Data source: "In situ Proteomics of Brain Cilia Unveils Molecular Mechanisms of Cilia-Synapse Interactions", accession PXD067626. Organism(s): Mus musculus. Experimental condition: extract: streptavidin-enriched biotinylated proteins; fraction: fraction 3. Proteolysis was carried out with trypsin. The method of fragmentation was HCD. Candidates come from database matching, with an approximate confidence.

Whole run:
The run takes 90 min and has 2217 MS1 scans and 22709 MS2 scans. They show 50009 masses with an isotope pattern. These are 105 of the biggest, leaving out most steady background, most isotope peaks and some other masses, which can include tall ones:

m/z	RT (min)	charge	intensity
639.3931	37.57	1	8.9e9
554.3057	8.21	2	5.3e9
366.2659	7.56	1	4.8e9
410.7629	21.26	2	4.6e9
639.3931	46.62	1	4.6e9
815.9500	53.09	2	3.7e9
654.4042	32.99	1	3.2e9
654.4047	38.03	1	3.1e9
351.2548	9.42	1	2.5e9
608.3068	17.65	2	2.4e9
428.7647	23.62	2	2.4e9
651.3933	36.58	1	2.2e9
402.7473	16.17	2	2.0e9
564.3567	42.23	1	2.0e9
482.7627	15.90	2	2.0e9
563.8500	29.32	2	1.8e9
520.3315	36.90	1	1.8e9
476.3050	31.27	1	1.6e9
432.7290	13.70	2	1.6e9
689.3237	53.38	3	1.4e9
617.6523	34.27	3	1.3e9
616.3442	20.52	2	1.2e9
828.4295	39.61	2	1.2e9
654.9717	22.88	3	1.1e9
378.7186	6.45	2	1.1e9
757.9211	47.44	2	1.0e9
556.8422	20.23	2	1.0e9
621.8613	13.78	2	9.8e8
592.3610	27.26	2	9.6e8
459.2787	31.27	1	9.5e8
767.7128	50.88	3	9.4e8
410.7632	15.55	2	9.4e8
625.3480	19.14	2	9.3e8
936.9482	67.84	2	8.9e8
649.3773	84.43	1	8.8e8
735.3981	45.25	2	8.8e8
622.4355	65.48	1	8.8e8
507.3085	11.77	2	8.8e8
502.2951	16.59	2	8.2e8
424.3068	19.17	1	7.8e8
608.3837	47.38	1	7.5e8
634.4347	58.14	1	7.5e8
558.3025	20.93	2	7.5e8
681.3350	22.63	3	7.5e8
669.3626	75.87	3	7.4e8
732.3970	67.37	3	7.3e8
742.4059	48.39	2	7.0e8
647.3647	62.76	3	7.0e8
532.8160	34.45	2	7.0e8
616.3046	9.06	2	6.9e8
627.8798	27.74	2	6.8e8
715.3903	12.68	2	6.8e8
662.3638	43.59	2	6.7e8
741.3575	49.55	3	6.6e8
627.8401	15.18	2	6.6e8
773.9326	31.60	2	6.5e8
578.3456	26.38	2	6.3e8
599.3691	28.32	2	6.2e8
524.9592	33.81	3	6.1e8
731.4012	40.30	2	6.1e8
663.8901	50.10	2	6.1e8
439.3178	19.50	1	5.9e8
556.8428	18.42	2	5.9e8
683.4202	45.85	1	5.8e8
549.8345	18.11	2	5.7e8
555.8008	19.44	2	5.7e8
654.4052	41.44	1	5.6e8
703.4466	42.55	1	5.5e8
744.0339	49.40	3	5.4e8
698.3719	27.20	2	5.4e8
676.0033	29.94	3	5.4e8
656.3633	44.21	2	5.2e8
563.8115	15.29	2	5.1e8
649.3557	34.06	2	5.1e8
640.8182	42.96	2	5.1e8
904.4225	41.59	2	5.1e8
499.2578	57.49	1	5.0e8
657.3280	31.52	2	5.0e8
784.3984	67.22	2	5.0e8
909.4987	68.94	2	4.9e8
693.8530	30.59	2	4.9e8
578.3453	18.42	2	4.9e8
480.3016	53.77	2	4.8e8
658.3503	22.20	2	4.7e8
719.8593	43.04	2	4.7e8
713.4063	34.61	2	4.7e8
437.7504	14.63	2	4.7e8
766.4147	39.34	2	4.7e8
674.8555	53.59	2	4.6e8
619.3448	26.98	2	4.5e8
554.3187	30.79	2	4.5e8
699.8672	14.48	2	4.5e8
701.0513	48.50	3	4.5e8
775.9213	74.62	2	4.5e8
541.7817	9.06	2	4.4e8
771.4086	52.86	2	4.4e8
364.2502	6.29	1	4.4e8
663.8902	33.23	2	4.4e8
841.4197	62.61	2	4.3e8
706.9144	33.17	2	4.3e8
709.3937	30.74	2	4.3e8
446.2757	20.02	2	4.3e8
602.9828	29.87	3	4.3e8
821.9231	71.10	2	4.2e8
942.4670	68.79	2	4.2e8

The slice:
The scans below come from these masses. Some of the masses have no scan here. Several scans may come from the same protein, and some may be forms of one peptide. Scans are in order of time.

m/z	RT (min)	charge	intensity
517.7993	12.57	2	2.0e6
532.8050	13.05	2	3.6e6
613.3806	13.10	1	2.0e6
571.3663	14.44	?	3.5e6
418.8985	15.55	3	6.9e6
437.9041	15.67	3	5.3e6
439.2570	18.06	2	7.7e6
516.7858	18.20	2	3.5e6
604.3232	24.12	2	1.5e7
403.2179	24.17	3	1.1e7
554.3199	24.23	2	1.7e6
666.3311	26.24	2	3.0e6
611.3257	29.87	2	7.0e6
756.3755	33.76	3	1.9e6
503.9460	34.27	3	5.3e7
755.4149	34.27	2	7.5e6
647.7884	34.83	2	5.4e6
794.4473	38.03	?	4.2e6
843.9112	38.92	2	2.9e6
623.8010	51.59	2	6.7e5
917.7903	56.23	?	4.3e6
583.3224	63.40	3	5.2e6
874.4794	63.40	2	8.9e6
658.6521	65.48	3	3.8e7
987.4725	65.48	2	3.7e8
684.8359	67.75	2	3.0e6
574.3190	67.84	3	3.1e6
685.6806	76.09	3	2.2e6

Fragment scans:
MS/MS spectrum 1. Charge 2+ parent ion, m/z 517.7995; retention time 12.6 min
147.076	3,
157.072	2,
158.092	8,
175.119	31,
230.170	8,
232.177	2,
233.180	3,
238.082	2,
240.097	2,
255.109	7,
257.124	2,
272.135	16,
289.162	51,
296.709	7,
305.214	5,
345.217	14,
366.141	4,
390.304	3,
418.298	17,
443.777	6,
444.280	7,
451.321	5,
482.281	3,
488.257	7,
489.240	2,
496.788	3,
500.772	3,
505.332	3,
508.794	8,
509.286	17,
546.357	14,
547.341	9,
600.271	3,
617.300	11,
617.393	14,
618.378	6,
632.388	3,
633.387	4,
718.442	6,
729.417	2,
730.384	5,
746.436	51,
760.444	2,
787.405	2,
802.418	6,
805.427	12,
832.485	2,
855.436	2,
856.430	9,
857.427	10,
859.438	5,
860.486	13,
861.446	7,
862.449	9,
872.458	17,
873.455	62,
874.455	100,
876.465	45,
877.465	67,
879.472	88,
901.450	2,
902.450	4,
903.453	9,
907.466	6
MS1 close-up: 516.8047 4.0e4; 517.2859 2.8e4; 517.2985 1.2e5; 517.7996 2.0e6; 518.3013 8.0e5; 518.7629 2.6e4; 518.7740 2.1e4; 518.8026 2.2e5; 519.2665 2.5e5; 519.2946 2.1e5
Potential peptides:
* (+304.21)-LQAEGGR (prob. 0.90)
Protein: Microtubule-actin cross-linking factor 1, isoforms 1/2/3/4 (Macf1, Q9QXZ0)
Interpreted peaks: y1-NH3 at 158.092 | y1 at 175.119 | y3-NH3 at 272.135 | y3 at 289.162 | intact tag at 305.214 | a1 at 390.304 | b1 at 418.298 | y5 at 489.240 | p-H2O 2+ at 508.794 | p-NH3 2+ at 509.286 | b2 at 546.357 | y6-NH3 at 600.271 | y6 at 617.300 | b3 at 617.393 | a4 at 718.442 | b4-NH3 at 729.417 | b4 at 746.436 | a6 at 832.485 | b6 at 860.486

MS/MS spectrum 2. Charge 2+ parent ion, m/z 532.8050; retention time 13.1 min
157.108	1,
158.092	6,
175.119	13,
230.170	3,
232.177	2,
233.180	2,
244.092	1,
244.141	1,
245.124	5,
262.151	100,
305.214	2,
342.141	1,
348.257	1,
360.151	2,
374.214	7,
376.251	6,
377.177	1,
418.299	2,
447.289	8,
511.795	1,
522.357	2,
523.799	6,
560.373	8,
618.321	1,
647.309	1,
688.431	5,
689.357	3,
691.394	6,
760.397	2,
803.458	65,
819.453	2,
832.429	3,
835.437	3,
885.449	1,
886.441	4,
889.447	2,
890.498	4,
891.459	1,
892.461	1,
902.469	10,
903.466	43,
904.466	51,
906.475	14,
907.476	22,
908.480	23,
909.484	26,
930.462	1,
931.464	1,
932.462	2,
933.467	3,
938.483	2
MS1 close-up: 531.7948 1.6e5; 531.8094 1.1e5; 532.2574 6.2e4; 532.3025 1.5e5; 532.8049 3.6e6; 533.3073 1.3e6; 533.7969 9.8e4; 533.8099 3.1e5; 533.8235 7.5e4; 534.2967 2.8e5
Potential peptides:
* (+304.21)-AALQDSR (prob. 0.99)
Protein: Exopolyphosphatase PRUNE1 (Prune1, Q8BIW1)
Interpreted peaks: y1-H2O at 157.108 | y1-NH3 at 158.092 | y1 at 175.119 | int. QD at 244.092 | y2-H2O at 244.141 | y2-NH3 at 245.124 | y2 at 262.151 | intact tag at 305.214 | a1 at 348.257 | y3-NH3 at 360.151 | b1 at 376.251 | y3 at 377.177 | b2 at 447.289 | p-H2O 2+ at 523.799 | b3 at 560.373 | y5 at 618.321 | b4 at 688.431 | y6 at 689.357 | b5 at 803.458 | b6 at 890.498

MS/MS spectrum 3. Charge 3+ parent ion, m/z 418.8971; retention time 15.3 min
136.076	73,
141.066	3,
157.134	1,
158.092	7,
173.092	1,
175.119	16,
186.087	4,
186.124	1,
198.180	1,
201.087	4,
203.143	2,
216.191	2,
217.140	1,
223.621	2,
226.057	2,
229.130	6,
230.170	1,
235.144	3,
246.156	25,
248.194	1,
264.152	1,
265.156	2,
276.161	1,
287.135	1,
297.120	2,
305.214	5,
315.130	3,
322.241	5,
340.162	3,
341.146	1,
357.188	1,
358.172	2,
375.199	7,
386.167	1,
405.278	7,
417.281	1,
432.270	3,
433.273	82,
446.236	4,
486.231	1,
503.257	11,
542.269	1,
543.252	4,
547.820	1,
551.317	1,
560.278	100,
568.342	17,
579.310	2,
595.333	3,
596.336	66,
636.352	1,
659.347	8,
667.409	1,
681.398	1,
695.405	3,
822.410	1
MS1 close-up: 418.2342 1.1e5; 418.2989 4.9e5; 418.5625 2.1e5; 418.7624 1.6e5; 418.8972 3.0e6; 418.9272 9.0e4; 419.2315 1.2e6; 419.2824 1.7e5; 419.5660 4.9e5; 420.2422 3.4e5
Potential peptides:
* (+304.21)-QYVGGAEAR (prob. 0.99)
Protein: Streptavidin (P22629, Streptomyces avidinii), a common contaminant
Interpreted peaks: imm. Y at 136.076 | y1-NH3 at 158.092 | int. AE-CO at 173.092 | y1 at 175.119 | int. GGA at 186.087 | int. AE at 201.087 | y4 2+ at 223.621 | y2-NH3 at 229.130 | y2 at 246.156 | intact tag at 305.214 | int. GGAE at 315.130 | y3-H2O at 357.188 | y3-NH3 at 358.172 | y3 at 375.199 | a1 at 405.278 | b1 at 433.273 | y4 at 446.236 | y5-NH3 at 486.231 | y5 at 503.257 | y6-H2O at 542.269 | y6-NH3 at 543.252 | y6 at 560.278 | a2 at 568.342 | b2-NH3 at 579.310 | b2 at 596.336 | y7 at 659.347 | a3 at 667.409 | b3 at 695.405 | y8 at 822.410

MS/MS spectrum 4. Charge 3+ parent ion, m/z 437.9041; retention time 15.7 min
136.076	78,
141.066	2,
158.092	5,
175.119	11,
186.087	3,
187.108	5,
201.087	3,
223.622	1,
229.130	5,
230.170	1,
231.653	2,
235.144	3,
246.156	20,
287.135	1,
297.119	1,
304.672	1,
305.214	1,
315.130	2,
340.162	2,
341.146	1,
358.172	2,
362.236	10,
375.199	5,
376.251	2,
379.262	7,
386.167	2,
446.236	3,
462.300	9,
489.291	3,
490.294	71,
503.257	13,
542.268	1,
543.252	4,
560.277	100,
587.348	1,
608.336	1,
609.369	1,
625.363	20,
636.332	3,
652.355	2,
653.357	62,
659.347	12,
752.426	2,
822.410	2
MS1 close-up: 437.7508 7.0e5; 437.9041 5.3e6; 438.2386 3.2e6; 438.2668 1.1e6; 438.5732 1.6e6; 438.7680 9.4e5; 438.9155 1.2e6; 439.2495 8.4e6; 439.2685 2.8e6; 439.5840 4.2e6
Compared with scan 3, this peptide measures about 57.02 Da heavier. Recurring here: scan 3's y2, y3, y4, y4 2+, y5, y6, y7 and y8. Shifted by that mass: that scan's b1 to 490.294 (b2 here), b2 to 653.357 (b3 here), b3 to 752.426 (b4 here).
Potential peptides:
* (+304.21)-GQYVGGAEAR (prob. 0.99)
Protein: Streptavidin (P22629, Streptomyces avidinii), a common contaminant
Interpreted peaks: imm. Y at 136.076 | y1-NH3 at 158.092 | y1 at 175.119 | int. GGA at 186.087 | int. AE at 201.087 | y4 2+ at 223.622 | y2-NH3 at 229.130 | y2 at 246.156 | intact tag at 305.214 | int. GGAE at 315.130 | y3-NH3 at 358.172 | b1 at 362.236 | y3 at 375.199 | y4 at 446.236 | a2 at 462.300 | b2 at 490.294 | y5 at 503.257 | y6-H2O at 542.268 | y6-NH3 at 543.252 | y6 at 560.277 | a3 at 625.363 | b3-NH3 at 636.332 | b3 at 653.357 | y7 at 659.347 | b4 at 752.426 | y8 at 822.410

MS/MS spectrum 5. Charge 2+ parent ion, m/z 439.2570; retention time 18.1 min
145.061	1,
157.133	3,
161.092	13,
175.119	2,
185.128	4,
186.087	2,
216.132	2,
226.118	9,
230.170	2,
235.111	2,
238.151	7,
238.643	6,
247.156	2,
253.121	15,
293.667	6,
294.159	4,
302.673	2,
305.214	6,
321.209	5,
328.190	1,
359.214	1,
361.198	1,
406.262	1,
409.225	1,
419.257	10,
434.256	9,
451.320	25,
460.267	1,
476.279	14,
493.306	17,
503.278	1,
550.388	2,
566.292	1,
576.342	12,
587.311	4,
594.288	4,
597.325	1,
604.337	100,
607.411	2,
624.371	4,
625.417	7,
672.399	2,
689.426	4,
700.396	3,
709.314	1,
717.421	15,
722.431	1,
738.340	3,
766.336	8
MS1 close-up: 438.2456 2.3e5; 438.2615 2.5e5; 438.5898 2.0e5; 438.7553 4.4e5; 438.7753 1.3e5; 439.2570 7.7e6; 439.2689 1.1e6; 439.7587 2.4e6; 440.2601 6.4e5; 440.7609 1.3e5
Potential peptides: unidentified

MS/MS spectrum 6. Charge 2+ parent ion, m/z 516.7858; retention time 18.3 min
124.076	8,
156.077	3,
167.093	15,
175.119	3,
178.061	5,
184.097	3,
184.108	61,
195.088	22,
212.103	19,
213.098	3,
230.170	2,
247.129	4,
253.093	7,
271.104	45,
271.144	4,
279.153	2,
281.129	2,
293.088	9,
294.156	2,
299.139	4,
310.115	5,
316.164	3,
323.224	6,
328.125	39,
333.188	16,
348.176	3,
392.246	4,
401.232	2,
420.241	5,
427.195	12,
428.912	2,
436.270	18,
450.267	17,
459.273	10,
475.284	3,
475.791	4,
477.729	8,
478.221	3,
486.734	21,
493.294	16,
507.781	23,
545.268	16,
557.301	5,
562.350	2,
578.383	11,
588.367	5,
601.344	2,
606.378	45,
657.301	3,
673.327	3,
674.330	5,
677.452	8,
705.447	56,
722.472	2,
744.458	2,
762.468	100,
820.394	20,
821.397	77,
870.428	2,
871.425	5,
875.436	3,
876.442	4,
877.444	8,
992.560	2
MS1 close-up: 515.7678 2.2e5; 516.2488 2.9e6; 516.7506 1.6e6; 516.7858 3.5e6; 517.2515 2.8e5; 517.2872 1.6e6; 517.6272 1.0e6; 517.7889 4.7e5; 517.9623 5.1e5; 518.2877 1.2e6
Potential peptides:
* (+304.21)-STLVGHD (prob. 0.99)
Protein: Streptavidin (P22629, Streptomyces avidinii), a common contaminant
Interpreted peaks: int. GH-CO at 167.093 | int. GH at 195.088 | y2-H2O at 253.093 | y2 at 271.104 | int. VGH at 294.156 | y3-H2O at 310.115 | y3 at 328.125 | b1 at 392.246 | y4 at 427.195 | b6 2+ at 450.267 | b2-H2O at 475.284 | b2 at 493.294 | p-H2O 2+ at 507.781 | a3 at 578.383 | b3-H2O at 588.367 | b3 at 606.378 | a4 at 677.452 | b4 at 705.447 | b5-H2O at 744.458 | b5 at 762.468

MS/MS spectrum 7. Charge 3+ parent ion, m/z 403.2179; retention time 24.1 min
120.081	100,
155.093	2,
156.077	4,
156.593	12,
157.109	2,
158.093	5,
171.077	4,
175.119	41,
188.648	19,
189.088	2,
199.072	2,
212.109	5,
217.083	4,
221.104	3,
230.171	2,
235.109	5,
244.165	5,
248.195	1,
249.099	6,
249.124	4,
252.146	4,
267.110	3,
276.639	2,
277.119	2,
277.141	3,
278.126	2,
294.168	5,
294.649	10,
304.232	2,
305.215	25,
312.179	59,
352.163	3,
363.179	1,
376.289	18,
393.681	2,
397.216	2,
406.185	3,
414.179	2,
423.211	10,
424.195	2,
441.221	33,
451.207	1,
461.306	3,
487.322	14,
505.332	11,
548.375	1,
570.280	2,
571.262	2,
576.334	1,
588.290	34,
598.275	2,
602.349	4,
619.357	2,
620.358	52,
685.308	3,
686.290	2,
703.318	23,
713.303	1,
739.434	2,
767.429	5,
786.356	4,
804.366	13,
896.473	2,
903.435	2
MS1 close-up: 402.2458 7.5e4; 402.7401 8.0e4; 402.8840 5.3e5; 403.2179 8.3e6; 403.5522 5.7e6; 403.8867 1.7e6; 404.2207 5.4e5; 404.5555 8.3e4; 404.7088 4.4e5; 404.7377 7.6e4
Potential peptides:
* (+304.21)-VTDFEHR (prob. 0.99)
Protein: ATP-dependent 6-phosphofructokinase, platelet type (Pfkp, Q9WUA3)
Interpreted peaks: imm. F at 120.081 | y2 2+ at 156.593 | y1-H2O at 157.109 | y1-NH3 at 158.093 | y1 at 175.119 | int. TD-CO at 189.088 | int. TD-H2O at 199.072 | y3-H2O 2+ at 212.109 | int. TD at 217.083 | y5 3+ at 235.109 | int. EH-H2O at 249.099 | int. FE-CO at 249.124 | int. EH at 267.110 | int. FE at 277.119 | y2-H2O at 294.168 | y4 2+ at 294.649 | intact tag at 305.215 | y2 at 312.179 | y5 2+ at 352.163 | a1 at 376.289 | y6-H2O 2+ at 393.681 | p-H2O 3+ at 397.216 | int. FEH at 414.179 | y3-H2O at 423.211 | y3-NH3 at 424.195 | y3 at 441.221 | b2-H2O at 487.322 | b2 at 505.332 | y4-H2O at 570.280 | y4-NH3 at 571.262 | y4 at 588.290 | b3-H2O at 602.349 | b3 at 620.358 | y5-H2O at 685.308 | y5-NH3 at 686.290 | y5 at 703.318 | a4 at 739.434 | b4 at 767.429 | y6-H2O at 786.356 | y6 at 804.366 | b5 at 896.473

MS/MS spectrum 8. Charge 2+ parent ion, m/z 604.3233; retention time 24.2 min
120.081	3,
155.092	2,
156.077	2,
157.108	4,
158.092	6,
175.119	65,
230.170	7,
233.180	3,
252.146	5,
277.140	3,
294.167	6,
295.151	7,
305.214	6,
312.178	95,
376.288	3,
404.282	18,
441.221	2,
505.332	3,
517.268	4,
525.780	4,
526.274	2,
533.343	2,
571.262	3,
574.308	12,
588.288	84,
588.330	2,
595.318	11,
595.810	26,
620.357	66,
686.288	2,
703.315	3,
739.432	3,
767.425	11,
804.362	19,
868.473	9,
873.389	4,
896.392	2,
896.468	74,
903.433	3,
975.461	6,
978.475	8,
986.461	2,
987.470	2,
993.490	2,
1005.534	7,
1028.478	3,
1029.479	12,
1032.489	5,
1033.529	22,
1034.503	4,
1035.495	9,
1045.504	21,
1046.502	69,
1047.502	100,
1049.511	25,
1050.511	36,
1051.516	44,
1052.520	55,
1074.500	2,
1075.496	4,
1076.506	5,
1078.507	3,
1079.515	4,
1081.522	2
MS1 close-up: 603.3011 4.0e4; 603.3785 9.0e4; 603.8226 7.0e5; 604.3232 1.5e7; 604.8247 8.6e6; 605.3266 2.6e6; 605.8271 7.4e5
Same neutral mass as scan 7, in a different charge state and at about the same time. Shared peaks include scan 7's b4, b5, y1, y2, y3, y4, y5 and y6.
Potential peptides:
* (+304.21)-VTDFEHR (prob. 0.99)
Protein: ATP-dependent 6-phosphofructokinase, platelet type (Pfkp, Q9WUA3)
Interpreted peaks: imm. F at 120.081 | y1-H2O at 157.108 | y1-NH3 at 158.092 | y1 at 175.119 | y2-H2O at 294.167 | y2-NH3 at 295.151 | intact tag at 305.214 | y2 at 312.178 | a1 at 376.288 | b1 at 404.282 | y3 at 441.221 | b2 at 505.332 | b6 2+ at 517.268 | y4-NH3 at 571.262 | y4 at 588.288 | p-H2O 2+ at 595.318 | p-NH3 2+ at 595.810 | b3 at 620.357 | y5-NH3 at 686.288 | y5 at 703.315 | a4 at 739.432 | b4 at 767.425 | y6 at 804.362 | a5 at 868.473 | b5 at 896.468 | a6 at 1005.534 | b6 at 1033.529

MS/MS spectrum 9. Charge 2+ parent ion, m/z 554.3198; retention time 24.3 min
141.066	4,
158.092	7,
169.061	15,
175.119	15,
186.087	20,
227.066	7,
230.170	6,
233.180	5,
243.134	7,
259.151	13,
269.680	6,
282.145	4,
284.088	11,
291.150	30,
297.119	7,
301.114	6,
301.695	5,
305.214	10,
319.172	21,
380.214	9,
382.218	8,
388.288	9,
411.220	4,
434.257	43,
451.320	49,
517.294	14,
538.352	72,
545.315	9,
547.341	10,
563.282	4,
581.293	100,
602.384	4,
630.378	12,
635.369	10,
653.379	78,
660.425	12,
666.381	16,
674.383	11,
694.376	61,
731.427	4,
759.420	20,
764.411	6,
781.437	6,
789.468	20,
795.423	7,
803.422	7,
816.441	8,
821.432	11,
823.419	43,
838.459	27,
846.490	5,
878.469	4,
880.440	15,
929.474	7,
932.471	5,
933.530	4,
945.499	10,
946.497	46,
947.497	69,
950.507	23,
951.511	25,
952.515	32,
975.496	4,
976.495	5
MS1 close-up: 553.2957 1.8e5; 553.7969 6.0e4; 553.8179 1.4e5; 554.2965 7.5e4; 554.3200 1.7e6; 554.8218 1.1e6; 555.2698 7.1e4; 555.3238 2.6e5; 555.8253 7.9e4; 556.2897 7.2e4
Potential peptides:
* (+304.21)-ELIEGSR (prob. 0.90)
Protein: Microtubule-actin cross-linking factor 1, isoforms 1/2/3/4 (Macf1, Q9QXZ0) (or a close relative)
Interpreted peaks: y1-NH3 at 158.092 | y1 at 175.119 | intact tag at 305.214 | y3 at 319.172 | b1 at 434.257 | p-H2O 2+ at 545.315 | b2 at 547.341 | b3 at 660.425 | y6 at 674.383 | b4 at 789.468 | b5 at 846.490 | b6 at 933.530

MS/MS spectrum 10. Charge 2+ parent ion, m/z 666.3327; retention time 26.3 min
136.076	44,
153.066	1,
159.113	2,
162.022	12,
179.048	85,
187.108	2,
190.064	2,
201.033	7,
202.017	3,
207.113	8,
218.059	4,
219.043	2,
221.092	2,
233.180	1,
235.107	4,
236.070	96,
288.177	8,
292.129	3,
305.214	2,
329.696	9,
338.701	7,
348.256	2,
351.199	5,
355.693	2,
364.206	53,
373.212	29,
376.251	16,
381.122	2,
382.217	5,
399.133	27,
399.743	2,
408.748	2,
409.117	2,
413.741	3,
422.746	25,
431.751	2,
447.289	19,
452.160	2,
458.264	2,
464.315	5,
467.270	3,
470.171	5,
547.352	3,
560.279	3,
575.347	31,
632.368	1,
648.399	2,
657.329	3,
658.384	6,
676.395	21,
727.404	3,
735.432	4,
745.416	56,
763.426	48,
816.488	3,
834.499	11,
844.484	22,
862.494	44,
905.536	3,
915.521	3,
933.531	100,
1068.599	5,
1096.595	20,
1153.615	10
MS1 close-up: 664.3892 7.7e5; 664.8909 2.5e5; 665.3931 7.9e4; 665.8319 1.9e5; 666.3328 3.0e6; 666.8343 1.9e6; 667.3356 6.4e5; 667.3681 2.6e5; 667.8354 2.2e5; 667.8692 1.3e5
Potential peptides:
* (+304.21)-AAQTSVAYGC(+57.02) (prob. 0.99)
Protein: Arginine--tRNA ligase, cytoplasmic (Rars1, Q9D0I9)
Interpreted peaks: imm. Y at 136.076 | int. SV-CO at 159.113 | y1 at 179.048 | int. SV at 187.108 | int. AY-CO at 207.113 | y2-H2O at 218.059 | int. YG at 221.092 | int. AY at 235.107 | y2 at 236.070 | int. AYG at 292.129 | intact tag at 305.214 | a1 at 348.256 | b1 at 376.251 | y3-H2O at 381.122 | y3 at 399.133 | b2 at 447.289 | y4-H2O at 452.160 | y4 at 470.171 | a3 at 547.352 | b3 at 575.347 | a4 at 648.399 | p-H2O 2+ at 657.329 | b4-H2O at 658.384 | b4 at 676.395 | a5 at 735.432 | b5-H2O at 745.416 | b5 at 763.426 | a6 at 834.499 | b6-H2O at 844.484 | b6 at 862.494 | a7 at 905.536 | b7-H2O at 915.521 | b7 at 933.531 | a8 at 1068.599 | b8 at 1096.595 | b9 at 1153.615

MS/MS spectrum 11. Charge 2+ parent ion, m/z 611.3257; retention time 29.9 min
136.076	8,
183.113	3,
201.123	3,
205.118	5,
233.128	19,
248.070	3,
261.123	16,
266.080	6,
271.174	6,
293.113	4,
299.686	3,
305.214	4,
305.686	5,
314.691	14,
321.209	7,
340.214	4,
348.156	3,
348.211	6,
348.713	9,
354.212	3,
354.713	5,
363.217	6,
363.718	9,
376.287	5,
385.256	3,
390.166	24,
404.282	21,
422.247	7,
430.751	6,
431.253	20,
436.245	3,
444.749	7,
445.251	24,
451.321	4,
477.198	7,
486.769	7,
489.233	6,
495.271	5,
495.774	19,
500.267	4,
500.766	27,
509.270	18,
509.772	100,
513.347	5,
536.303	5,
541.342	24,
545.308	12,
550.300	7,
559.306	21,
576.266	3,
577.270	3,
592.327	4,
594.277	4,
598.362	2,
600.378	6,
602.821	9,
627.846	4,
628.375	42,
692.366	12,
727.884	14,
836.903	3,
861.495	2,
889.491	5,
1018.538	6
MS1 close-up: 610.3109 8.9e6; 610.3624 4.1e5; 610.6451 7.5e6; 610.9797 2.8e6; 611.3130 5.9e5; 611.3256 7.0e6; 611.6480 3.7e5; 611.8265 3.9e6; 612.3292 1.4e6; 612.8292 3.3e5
Potential peptides:
* (+304.21)-VHSPYEVS (prob. 0.98)
Protein: Synaptosomal-associated protein 47 (Snap47, Q8R570)
Interpreted peaks: imm. Y at 136.076 | y2 at 205.118 | intact tag at 305.214 | int. SPY at 348.156 | b4-H2O 2+ at 354.212 | b4 2+ at 363.217 | a1 at 376.287 | int. PYE at 390.166 | b1 at 404.282 | b5 2+ at 444.749 | int. SPYE at 477.198 | int. PYEV at 489.233 | b6-H2O 2+ at 500.267 | b6 2+ at 509.270 | a2 at 513.347 | b2 at 541.342 | y5-H2O at 576.266 | y5 at 594.277 | a3 at 600.378 | b3 at 628.375

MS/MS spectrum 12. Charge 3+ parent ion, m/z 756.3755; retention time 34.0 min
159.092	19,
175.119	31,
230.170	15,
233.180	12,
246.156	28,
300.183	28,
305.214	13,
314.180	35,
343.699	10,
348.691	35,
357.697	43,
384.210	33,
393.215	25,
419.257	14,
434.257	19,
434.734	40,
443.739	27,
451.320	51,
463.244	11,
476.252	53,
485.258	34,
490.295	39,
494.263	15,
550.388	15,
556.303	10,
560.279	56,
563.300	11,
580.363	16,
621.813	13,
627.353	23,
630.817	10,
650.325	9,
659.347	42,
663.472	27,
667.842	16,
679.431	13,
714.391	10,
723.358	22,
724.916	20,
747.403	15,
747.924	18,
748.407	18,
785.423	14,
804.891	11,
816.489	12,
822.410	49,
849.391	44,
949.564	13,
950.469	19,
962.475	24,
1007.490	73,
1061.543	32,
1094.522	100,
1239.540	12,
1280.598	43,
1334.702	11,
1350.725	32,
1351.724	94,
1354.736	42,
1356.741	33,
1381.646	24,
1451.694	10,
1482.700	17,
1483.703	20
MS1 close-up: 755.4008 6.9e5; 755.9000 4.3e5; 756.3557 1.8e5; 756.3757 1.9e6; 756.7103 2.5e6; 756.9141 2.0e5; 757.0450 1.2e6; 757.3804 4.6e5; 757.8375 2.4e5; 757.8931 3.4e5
Relative to scan 4, this peptide measures about 955.41 Da heavier. Recurring here: scan 4's y1, y2, y6, y7 and y8.
Potential peptides:
* (+304.21)-NAHSATTWSGQYVGGAEAR (prob. 0.99)
Protein: Streptavidin (P22629, Streptomyces avidinii), a common contaminant
Interpreted peaks: imm. W at 159.092 | y1 at 175.119 | y2 at 246.156 | intact tag at 305.214 | b3 2+ at 314.180 | b4-H2O 2+ at 348.691 | b4 2+ at 357.697 | b5-H2O 2+ at 384.210 | b5 2+ at 393.215 | b1 at 419.257 | b6-H2O 2+ at 434.734 | b6 2+ at 443.739 | b7-H2O 2+ at 485.258 | b2 at 490.295 | b7 2+ at 494.263 | y6 at 560.279 | b9-H2O 2+ at 621.813 | b3 at 627.353 | b9 2+ at 630.817 | b10-H2O 2+ at 650.325 | y7 at 659.347 | b4 at 714.391 | b11 2+ at 723.358 | b5 at 785.423 | b12 2+ at 804.891 | y8 at 822.410 | y9 at 950.469 | y10 at 1007.490 | y11 at 1094.522 | y12 at 1280.598 | y13 at 1381.646 | y14 at 1482.700 | y14 13C at 1483.703

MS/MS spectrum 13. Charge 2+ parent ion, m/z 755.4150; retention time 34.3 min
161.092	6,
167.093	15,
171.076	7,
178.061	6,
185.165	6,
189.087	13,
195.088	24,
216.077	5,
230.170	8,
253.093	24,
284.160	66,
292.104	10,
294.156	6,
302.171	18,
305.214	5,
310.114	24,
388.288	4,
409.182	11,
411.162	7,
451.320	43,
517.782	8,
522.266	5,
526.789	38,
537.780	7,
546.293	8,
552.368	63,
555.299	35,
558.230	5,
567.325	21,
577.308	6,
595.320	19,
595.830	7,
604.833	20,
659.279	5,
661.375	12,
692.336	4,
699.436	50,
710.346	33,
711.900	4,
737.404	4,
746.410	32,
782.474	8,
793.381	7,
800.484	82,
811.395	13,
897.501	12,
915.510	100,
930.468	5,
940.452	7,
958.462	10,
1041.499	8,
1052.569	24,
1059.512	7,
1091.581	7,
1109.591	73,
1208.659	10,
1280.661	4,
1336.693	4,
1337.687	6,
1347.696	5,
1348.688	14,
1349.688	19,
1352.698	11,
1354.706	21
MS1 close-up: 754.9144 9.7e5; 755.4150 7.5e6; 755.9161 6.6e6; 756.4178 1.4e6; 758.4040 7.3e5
Potential peptides:
* STLVGHDTFTK(+304.21) (prob. 0.99)
Protein: Streptavidin (P22629, Streptomyces avidinii), a common contaminant
Interpreted peaks: a2 at 161.092 | int. GH-CO at 167.093 | b2-H2O at 171.076 | b2 at 189.087 | int. GH at 195.088 | int. HD at 253.093 | b3-H2O at 284.160 | int. VGH at 294.156 | b3 at 302.171 | intact tag at 305.214 | int. GHD at 310.114 | int. VGHD at 409.182 | int. GHDT at 411.162 | y1 at 451.320 | y6-H2O 2+ at 517.782 | y6 2+ at 526.789 | y7-H2O 2+ at 546.293 | y2 at 552.368 | y7 2+ at 555.299 | a6 at 567.325 | b6-H2O at 577.308 | b6 at 595.320 | y8-H2O 2+ at 595.830 | y8 2+ at 604.833 | y9 2+ at 661.375 | b7-H2O at 692.336 | y3 at 699.436 | b7 at 710.346 | y10 2+ at 711.900 | p-H2O 2+ at 746.410 | y4-H2O at 782.474 | b8-H2O at 793.381 | y4 at 800.484 | b8 at 811.395 | y5-H2O at 897.501 | y5 at 915.510 | a9 at 930.468 | b9-H2O at 940.452 | b9 at 958.462 | b10-H2O at 1041.499 | y6 at 1052.569 | b10 at 1059.512 | y7-H2O at 1091.581 | y7 at 1109.591 | y8 at 1208.659

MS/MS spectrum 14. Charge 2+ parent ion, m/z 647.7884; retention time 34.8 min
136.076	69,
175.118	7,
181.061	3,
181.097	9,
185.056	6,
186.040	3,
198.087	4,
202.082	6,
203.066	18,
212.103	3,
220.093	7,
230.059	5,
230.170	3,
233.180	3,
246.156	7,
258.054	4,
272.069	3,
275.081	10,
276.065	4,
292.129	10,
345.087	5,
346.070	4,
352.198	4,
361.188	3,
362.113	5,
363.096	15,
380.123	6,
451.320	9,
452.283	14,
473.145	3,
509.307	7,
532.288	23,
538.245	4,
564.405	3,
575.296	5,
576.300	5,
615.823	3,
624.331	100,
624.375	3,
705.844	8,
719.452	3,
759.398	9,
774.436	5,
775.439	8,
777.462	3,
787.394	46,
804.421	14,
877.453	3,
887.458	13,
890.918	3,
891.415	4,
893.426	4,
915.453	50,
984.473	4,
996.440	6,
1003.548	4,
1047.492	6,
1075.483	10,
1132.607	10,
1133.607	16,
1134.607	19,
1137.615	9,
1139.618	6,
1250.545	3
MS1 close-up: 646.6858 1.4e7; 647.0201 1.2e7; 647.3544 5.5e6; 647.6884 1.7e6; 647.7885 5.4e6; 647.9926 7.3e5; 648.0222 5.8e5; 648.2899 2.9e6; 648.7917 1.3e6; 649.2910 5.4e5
Potential peptides:
* (+304.21)-FGDYQC(+57.02)NS (prob. 0.99)
Protein: Arginine--tRNA ligase, cytoplasmic (Rars1, Q9D0I9)
Interpreted peaks: imm. Y at 136.076 | y2-H2O at 202.082 | y2-NH3 at 203.066 | y2 at 220.093 | int. C(+57.02)N at 275.081 | int. YQ at 292.129 | y3-H2O at 362.113 | y3-NH3 at 363.096 | y3 at 380.123 | b1 at 452.283 | b2 at 509.307 | b3 at 624.331 | a4 at 759.398 | b4 at 787.394 | a5 at 887.458 | b5 at 915.453 | a6 at 1047.492 | b6 at 1075.483

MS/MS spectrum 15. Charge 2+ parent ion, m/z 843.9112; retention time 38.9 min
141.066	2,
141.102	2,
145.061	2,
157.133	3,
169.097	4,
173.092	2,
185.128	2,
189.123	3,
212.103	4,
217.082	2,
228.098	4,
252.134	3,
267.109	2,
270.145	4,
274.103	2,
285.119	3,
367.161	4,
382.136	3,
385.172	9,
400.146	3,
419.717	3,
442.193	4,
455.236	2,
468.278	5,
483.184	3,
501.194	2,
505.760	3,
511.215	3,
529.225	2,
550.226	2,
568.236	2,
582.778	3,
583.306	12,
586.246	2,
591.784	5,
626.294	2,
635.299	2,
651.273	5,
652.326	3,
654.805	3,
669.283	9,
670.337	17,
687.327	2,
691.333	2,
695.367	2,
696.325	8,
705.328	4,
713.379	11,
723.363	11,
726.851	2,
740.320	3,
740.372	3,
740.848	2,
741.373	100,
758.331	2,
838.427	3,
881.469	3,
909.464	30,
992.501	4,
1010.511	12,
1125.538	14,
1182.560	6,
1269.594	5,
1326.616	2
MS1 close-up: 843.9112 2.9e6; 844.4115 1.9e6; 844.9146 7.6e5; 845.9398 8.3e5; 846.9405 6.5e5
Potential peptides:
* (+304.21)-YDSAPATDGSGTALG (prob. 0.99)
Protein: Streptavidin (P22629, Streptomyces avidinii), a common contaminant
Interpreted peaks: int. AP-CO at 141.102 | int. GS at 145.061 | int. AL-CO at 157.133 | int. AP at 169.097 | int. AT at 173.092 | int. AL at 185.128 | y2 at 189.123 | int. TD at 217.082 | int. PAT-H2O at 252.134 | int. PAT at 270.145 | int. DSA at 274.103 | int. PATD at 385.172 | int. PATDG at 442.193 | b1 at 468.278 | int. PATDGS at 529.225 | b2 at 583.306 | b3-H2O at 652.326 | b3 at 670.337 | a4 at 713.379 | b4-H2O at 723.363 | b4 at 741.373 | b5 at 838.427 | a6 at 881.469 | b6 at 909.464 | b7-H2O at 992.501 | b7 at 1010.511 | b8 at 1125.538 | b9 at 1182.560 | b10 at 1269.594 | b11 at 1326.616

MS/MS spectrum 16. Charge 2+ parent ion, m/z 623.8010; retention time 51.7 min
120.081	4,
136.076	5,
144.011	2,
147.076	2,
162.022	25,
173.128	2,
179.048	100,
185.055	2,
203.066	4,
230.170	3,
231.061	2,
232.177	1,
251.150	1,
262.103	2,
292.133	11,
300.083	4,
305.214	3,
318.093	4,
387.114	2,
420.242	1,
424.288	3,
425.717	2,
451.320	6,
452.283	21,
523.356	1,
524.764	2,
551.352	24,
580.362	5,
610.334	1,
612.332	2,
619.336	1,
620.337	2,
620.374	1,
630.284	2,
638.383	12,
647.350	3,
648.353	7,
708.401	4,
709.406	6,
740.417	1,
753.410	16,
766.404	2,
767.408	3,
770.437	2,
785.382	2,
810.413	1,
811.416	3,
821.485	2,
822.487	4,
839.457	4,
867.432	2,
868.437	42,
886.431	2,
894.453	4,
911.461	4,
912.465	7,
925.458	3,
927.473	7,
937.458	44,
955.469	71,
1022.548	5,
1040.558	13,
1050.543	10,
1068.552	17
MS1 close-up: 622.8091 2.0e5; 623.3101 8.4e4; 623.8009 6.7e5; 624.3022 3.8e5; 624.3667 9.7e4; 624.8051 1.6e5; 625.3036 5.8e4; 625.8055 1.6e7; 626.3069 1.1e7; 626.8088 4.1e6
Potential peptides:
* (+304.21)-FVSDDSIC(+57.02) (prob. 0.99)
Protein: ATP-dependent 6-phosphofructokinase, platelet type (Pfkp, Q9WUA3)
Interpreted peaks: imm. F at 120.081 | y1 at 179.048 | int. SD-H2O at 185.055 | int. SD at 203.066 | int. DD at 231.061 | y2 at 292.133 | int. SDD-H2O at 300.083 | intact tag at 305.214 | int. SDD at 318.093 | a1 at 424.288 | b1 at 452.283 | a2 at 523.356 | b2 at 551.352 | b3-H2O at 620.374 | b3 at 638.383 | b4 at 753.410 | b5 at 868.437 | a6 at 927.473 | b6-H2O at 937.458 | b6 at 955.469 | a7 at 1040.558 | b7-H2O at 1050.543 | b7 at 1068.552

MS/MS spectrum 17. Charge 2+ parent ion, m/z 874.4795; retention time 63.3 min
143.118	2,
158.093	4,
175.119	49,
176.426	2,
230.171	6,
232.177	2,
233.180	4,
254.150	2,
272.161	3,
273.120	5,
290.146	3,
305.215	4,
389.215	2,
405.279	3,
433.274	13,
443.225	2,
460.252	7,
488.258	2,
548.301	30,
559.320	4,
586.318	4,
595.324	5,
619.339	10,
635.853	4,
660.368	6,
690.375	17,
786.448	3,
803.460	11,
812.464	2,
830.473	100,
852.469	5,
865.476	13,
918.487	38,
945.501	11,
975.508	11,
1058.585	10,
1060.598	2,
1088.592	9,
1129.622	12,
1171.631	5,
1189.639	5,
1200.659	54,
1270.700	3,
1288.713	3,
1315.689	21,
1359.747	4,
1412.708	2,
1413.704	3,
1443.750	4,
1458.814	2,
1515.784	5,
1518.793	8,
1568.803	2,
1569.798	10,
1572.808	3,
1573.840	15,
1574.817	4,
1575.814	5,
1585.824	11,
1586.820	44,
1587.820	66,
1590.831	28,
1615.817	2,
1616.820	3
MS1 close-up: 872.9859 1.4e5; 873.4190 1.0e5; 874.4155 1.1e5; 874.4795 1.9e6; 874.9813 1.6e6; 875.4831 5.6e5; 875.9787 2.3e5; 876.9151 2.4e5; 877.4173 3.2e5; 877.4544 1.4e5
Potential peptides:
* (+304.21)-QDAALDGITVAVDR (prob. 0.99)
Protein: Synaptosomal-associated protein 47 (Snap47, Q8R570)
Interpreted peaks: y1-NH3 at 158.093 | y1 at 175.119 | int. GIT-H2O at 254.150 | int. GIT at 272.161 | y2-NH3 at 273.120 | y2 at 290.146 | intact tag at 305.215 | y3 at 389.215 | a1 at 405.279 | b1 at 433.274 | y4-NH3 at 443.225 | y4 at 460.252 | b2 at 548.301 | y5 at 559.320 | b3 at 619.339 | y6 at 660.368 | b4 at 690.375 | b5 at 803.460 | y8-H2O at 812.464 | y8 at 830.473 | p-H2O 2+ at 865.476 | b6 at 918.487 | y9 at 945.501 | b7 at 975.508 | y10 at 1058.585 | a8 at 1060.598 | b8 at 1088.592 | y11 at 1129.622 | b9-H2O at 1171.631 | b9 at 1189.639 | y12 at 1200.659 | b10-H2O at 1270.700 | b10 at 1288.713 | y13 at 1315.689 | b11 at 1359.747 | b12 at 1458.814 | b13 at 1573.840

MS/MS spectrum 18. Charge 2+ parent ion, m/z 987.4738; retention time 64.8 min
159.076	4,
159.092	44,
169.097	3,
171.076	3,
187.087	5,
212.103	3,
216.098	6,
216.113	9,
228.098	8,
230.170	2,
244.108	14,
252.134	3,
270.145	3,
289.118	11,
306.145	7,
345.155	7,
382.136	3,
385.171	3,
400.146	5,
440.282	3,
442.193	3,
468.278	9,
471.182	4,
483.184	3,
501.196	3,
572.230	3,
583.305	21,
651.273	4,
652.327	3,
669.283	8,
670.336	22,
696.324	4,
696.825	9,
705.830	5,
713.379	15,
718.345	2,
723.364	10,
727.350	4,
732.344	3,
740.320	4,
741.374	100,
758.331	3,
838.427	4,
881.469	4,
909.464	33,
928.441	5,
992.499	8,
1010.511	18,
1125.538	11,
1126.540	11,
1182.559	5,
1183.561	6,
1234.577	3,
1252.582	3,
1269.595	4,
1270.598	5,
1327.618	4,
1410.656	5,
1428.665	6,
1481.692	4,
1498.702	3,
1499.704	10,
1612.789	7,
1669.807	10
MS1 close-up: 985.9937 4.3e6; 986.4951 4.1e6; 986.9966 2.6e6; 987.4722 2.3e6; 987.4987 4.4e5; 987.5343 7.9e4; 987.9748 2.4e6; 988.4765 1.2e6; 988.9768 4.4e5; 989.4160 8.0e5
Relative to scan 15, the neutral mass is about 287.13 Da heavier. Shared peaks include that scan's b3, b4, b5, b6, b7, b8, b9 and b10.
Potential peptides:
* (+304.21)-YDSAPATDGSGTALGWT (prob. 0.99)
Protein: Streptavidin (P22629, Streptomyces avidinii), a common contaminant
Interpreted peaks: int. SA at 159.076 | imm. W at 159.092 | int. AP at 169.097 | int. GW-CO at 216.113 | int. GW at 244.108 | int. PAT-H2O at 252.134 | int. PAT at 270.145 | y2 at 306.145 | y3-H2O at 345.155 | int. PATD at 385.171 | a1 at 440.282 | int. PATDG at 442.193 | b1 at 468.278 | b2 at 583.305 | b3-H2O at 652.327 | b3 at 670.336 | a4 at 713.379 | b4-H2O at 723.364 | b4 at 741.374 | b5 at 838.427 | a6 at 881.469 | b6 at 909.464 | b7-H2O at 992.499 | b7 at 1010.511 | b8 at 1125.538 | b8 13C at 1126.540 | b9 at 1182.559 | b9 13C at 1183.561 | b10 at 1269.595 | b10 13C at 1270.598 | b13 at 1498.702

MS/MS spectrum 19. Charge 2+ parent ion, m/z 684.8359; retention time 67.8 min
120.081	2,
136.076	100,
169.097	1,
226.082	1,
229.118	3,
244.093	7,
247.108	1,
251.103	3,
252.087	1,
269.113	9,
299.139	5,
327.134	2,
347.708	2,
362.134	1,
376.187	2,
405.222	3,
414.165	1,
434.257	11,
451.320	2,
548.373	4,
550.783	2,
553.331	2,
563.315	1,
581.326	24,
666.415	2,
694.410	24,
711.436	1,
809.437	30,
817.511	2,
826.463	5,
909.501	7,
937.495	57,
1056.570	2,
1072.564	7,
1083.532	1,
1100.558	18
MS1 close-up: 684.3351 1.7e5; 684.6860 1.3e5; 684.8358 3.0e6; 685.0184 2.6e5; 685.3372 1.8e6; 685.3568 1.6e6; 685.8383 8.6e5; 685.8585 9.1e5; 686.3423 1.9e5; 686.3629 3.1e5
Potential peptides:
* (+304.21)-EFLDQYYS (prob. 0.99)
Protein: Nitric oxide synthase 1 (Nos1, Q9Z0J4)
Interpreted peaks: imm. F at 120.081 | imm. Y at 136.076 | int. LD at 229.118 | int. DQ at 244.093 | y2-H2O at 251.103 | y2 at 269.113 | int. YY-CO at 299.139 | int. YY at 327.134 | int. FLD at 376.187 | y3-H2O at 414.165 | b1 at 434.257 | a2 at 553.331 | b2-H2O at 563.315 | b2 at 581.326 | a3 at 666.415 | b3 at 694.410 | b4 at 809.437 | a5 at 909.501 | b5 at 937.495 | a6 at 1072.564 | b6-NH3 at 1083.532 | b6 at 1100.558

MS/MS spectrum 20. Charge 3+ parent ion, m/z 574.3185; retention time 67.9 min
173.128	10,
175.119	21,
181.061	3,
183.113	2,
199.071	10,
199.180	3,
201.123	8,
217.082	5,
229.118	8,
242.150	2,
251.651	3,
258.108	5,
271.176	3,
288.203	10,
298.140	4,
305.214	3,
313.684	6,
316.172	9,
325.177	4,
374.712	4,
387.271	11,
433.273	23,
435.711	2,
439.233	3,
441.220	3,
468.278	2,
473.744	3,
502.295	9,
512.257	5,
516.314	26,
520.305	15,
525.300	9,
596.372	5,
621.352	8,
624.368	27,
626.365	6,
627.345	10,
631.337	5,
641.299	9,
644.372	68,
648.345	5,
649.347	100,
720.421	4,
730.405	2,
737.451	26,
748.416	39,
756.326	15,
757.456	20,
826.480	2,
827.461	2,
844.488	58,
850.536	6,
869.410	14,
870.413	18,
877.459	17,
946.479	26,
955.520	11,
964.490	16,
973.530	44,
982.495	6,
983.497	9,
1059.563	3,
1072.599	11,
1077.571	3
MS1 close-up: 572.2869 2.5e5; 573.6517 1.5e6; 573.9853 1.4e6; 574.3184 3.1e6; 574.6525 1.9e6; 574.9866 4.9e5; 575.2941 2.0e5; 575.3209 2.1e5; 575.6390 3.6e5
Potential peptides:
* (+304.21)-QSEVESIQEVLR (prob. 0.99)
Protein: Microtubule-actin cross-linking factor 1, isoforms 1/2/3/4 (Macf1, Q9QXZ0)
Interpreted peaks: int. SI-CO at 173.128 | y1 at 175.119 | int. SI-H2O at 183.113 | int. SE-H2O at 199.071 | int. SI at 201.123 | int. SE at 217.082 | int. EV at 229.118 | int. IQ at 242.150 | int. QE at 258.108 | y2-NH3 at 271.176 | y2 at 288.203 | intact tag at 305.214 | y5-H2O 2+ at 313.684 | y3 at 387.271 | b1 at 433.273 | b2-H2O at 502.295 | y4 at 516.314 | b2 at 520.305 | a3 at 621.352 | y5-H2O at 626.365 | y5-NH3 at 627.345 | b3-H2O at 631.337 | y5 at 644.372 | b3 at 649.347 | a4 at 720.421 | b4-H2O at 730.405 | b4 at 748.416 | y6 at 757.456 | y7-H2O at 826.480 | y7-NH3 at 827.461 | y7 at 844.488 | b5 at 877.459 | b6-H2O at 946.479 | y8-H2O at 955.520 | b6 at 964.490 | y8 at 973.530 | b7-H2O at 1059.563 | y9 at 1072.599 | b7 at 1077.571

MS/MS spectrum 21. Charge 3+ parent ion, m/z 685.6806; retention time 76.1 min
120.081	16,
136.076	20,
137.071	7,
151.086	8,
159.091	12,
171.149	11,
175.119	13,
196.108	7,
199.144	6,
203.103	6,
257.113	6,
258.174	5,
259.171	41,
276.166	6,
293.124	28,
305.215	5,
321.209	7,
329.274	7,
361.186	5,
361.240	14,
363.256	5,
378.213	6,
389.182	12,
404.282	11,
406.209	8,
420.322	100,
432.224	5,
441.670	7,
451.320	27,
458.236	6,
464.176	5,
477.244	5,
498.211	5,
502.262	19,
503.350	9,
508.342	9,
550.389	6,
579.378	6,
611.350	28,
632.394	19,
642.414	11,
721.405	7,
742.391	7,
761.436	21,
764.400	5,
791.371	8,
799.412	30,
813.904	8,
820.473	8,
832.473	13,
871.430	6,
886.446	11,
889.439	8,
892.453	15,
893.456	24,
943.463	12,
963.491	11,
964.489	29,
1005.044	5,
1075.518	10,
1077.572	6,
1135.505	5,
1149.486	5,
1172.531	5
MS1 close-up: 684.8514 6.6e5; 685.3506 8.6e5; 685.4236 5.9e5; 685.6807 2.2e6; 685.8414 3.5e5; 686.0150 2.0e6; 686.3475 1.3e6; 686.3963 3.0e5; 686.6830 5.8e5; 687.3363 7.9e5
Potential peptides:
* (+304.21)-DLSTVVSQELEC(+57.02)VDR at M+1 (prob. 0.25)
* (+304.21)-DLSTVVSQ(+0.98)ELEC(+57.02)VDR (prob. 0.20)
The 1 Da shift has two readings: isotope or deamidation.
Protein: Microtubule-actin cross-linking factor 1, isoforms 1/2/3/4 (Macf1, Q9QXZ0), if the peptide is right
Interpreted peaks for the first candidate: y1 at 175.119 | intact tag at 305.215 | b4 at 721.405 | y6 at 791.371 | b5 at 820.473 | y9 at 1135.505

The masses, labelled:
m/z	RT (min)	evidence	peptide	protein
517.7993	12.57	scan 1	(+304.21)-LQAEGGR	Macf1
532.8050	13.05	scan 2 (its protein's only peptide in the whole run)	(+304.21)-AALQDSR	Prune1 (rests on one peptide)
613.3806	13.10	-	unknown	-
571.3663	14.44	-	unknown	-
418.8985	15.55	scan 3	(+304.21)-QYVGGAEAR	Streptavidin (P22629) of Streptomyces avidinii, a contaminant
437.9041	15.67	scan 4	(+304.21)-GQYVGGAEAR	Streptavidin (P22629) of Streptomyces avidinii, a contaminant
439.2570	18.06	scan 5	unknown	-
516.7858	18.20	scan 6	(+304.21)-STLVGHD	Streptavidin (P22629) of Streptomyces avidinii, a contaminant
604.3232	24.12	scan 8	(+304.21)-VTDFEHR	Pfkp
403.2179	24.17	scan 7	(+304.21)-VTDFEHR	Pfkp
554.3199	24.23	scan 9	(+304.21)-ELIEGSR	Macf1 (or a close relative)
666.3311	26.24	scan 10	(+304.21)-AAQTSVAYGC(+57.02)	Rars1
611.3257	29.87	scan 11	(+304.21)-VHSPYEVS	Snap47
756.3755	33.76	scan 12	(+304.21)-NAHSATTWSGQYVGGAEAR	Streptavidin (P22629) of Streptomyces avidinii, a contaminant
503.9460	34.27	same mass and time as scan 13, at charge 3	STLVGHDTFTK(+304.21)	Streptavidin (P22629) of Streptomyces avidinii, a contaminant
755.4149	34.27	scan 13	STLVGHDTFTK(+304.21)	Streptavidin (P22629) of Streptomyces avidinii, a contaminant
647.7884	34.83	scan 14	(+304.21)-FGDYQC(+57.02)NS	Rars1
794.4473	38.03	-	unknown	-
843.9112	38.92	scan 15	(+304.21)-YDSAPATDGSGTALG	Streptavidin (P22629) of Streptomyces avidinii, a contaminant
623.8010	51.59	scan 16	(+304.21)-FVSDDSIC(+57.02)	Pfkp
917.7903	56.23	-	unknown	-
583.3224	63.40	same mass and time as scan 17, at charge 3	(+304.21)-QDAALDGITVAVDR	Snap47
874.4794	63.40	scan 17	(+304.21)-QDAALDGITVAVDR	Snap47
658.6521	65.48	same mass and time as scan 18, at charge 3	(+304.21)-YDSAPATDGSGTALGWT	Streptavidin (P22629) of Streptomyces avidinii, a contaminant
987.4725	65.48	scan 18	(+304.21)-YDSAPATDGSGTALGWT	Streptavidin (P22629) of Streptomyces avidinii, a contaminant
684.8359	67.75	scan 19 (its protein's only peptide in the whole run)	(+304.21)-EFLDQYYS	Nos1 (rests on one peptide)
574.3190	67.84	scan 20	(+304.21)-QSEVESIQEVLR	Macf1
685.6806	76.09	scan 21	(+304.21)-DLSTVVSQELEC(+57.02)VDR at M+1 (only a guess)	Macf1, if the peptide is right

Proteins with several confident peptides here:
- Scans 1, 9 and 20: 3 peptides of Microtubule-actin cross-linking factor 1, isoforms 1/2/3/4 (Macf1, Q9QXZ0). These scans cover residues 1267-1278, 5363-5369 and 6683-6689 of its 7354 residues. 1 of the peptides could also come from a close relative. Scan 21 may belong here too.
- Scans 3, 4, 6, 12, 13, 15 and 18: 7 peptides of Streptavidin (P22629, Streptomyces avidinii), a common contaminant. These scans cover residues 84-100, 109-127 and 146-156 of its 183 residues.
- Scans 7, 8 and 16: 2 peptides of ATP-dependent 6-phosphofructokinase, platelet type (Pfkp, Q9WUA3). These scans cover residues 710-717 and 737-743 of its 784 residues.
- Scans 10 and 14: 2 peptides of Arginine--tRNA ligase, cytoplasmic (Rars1, Q9D0I9). These scans cover residues 110-117 and 493-502 of its 660 residues.
- Scans 11 and 17: 2 peptides of Synaptosomal-associated protein 47 (Snap47, Q8R570). These scans cover residues 259-266 and 384-397 of its 413 residues.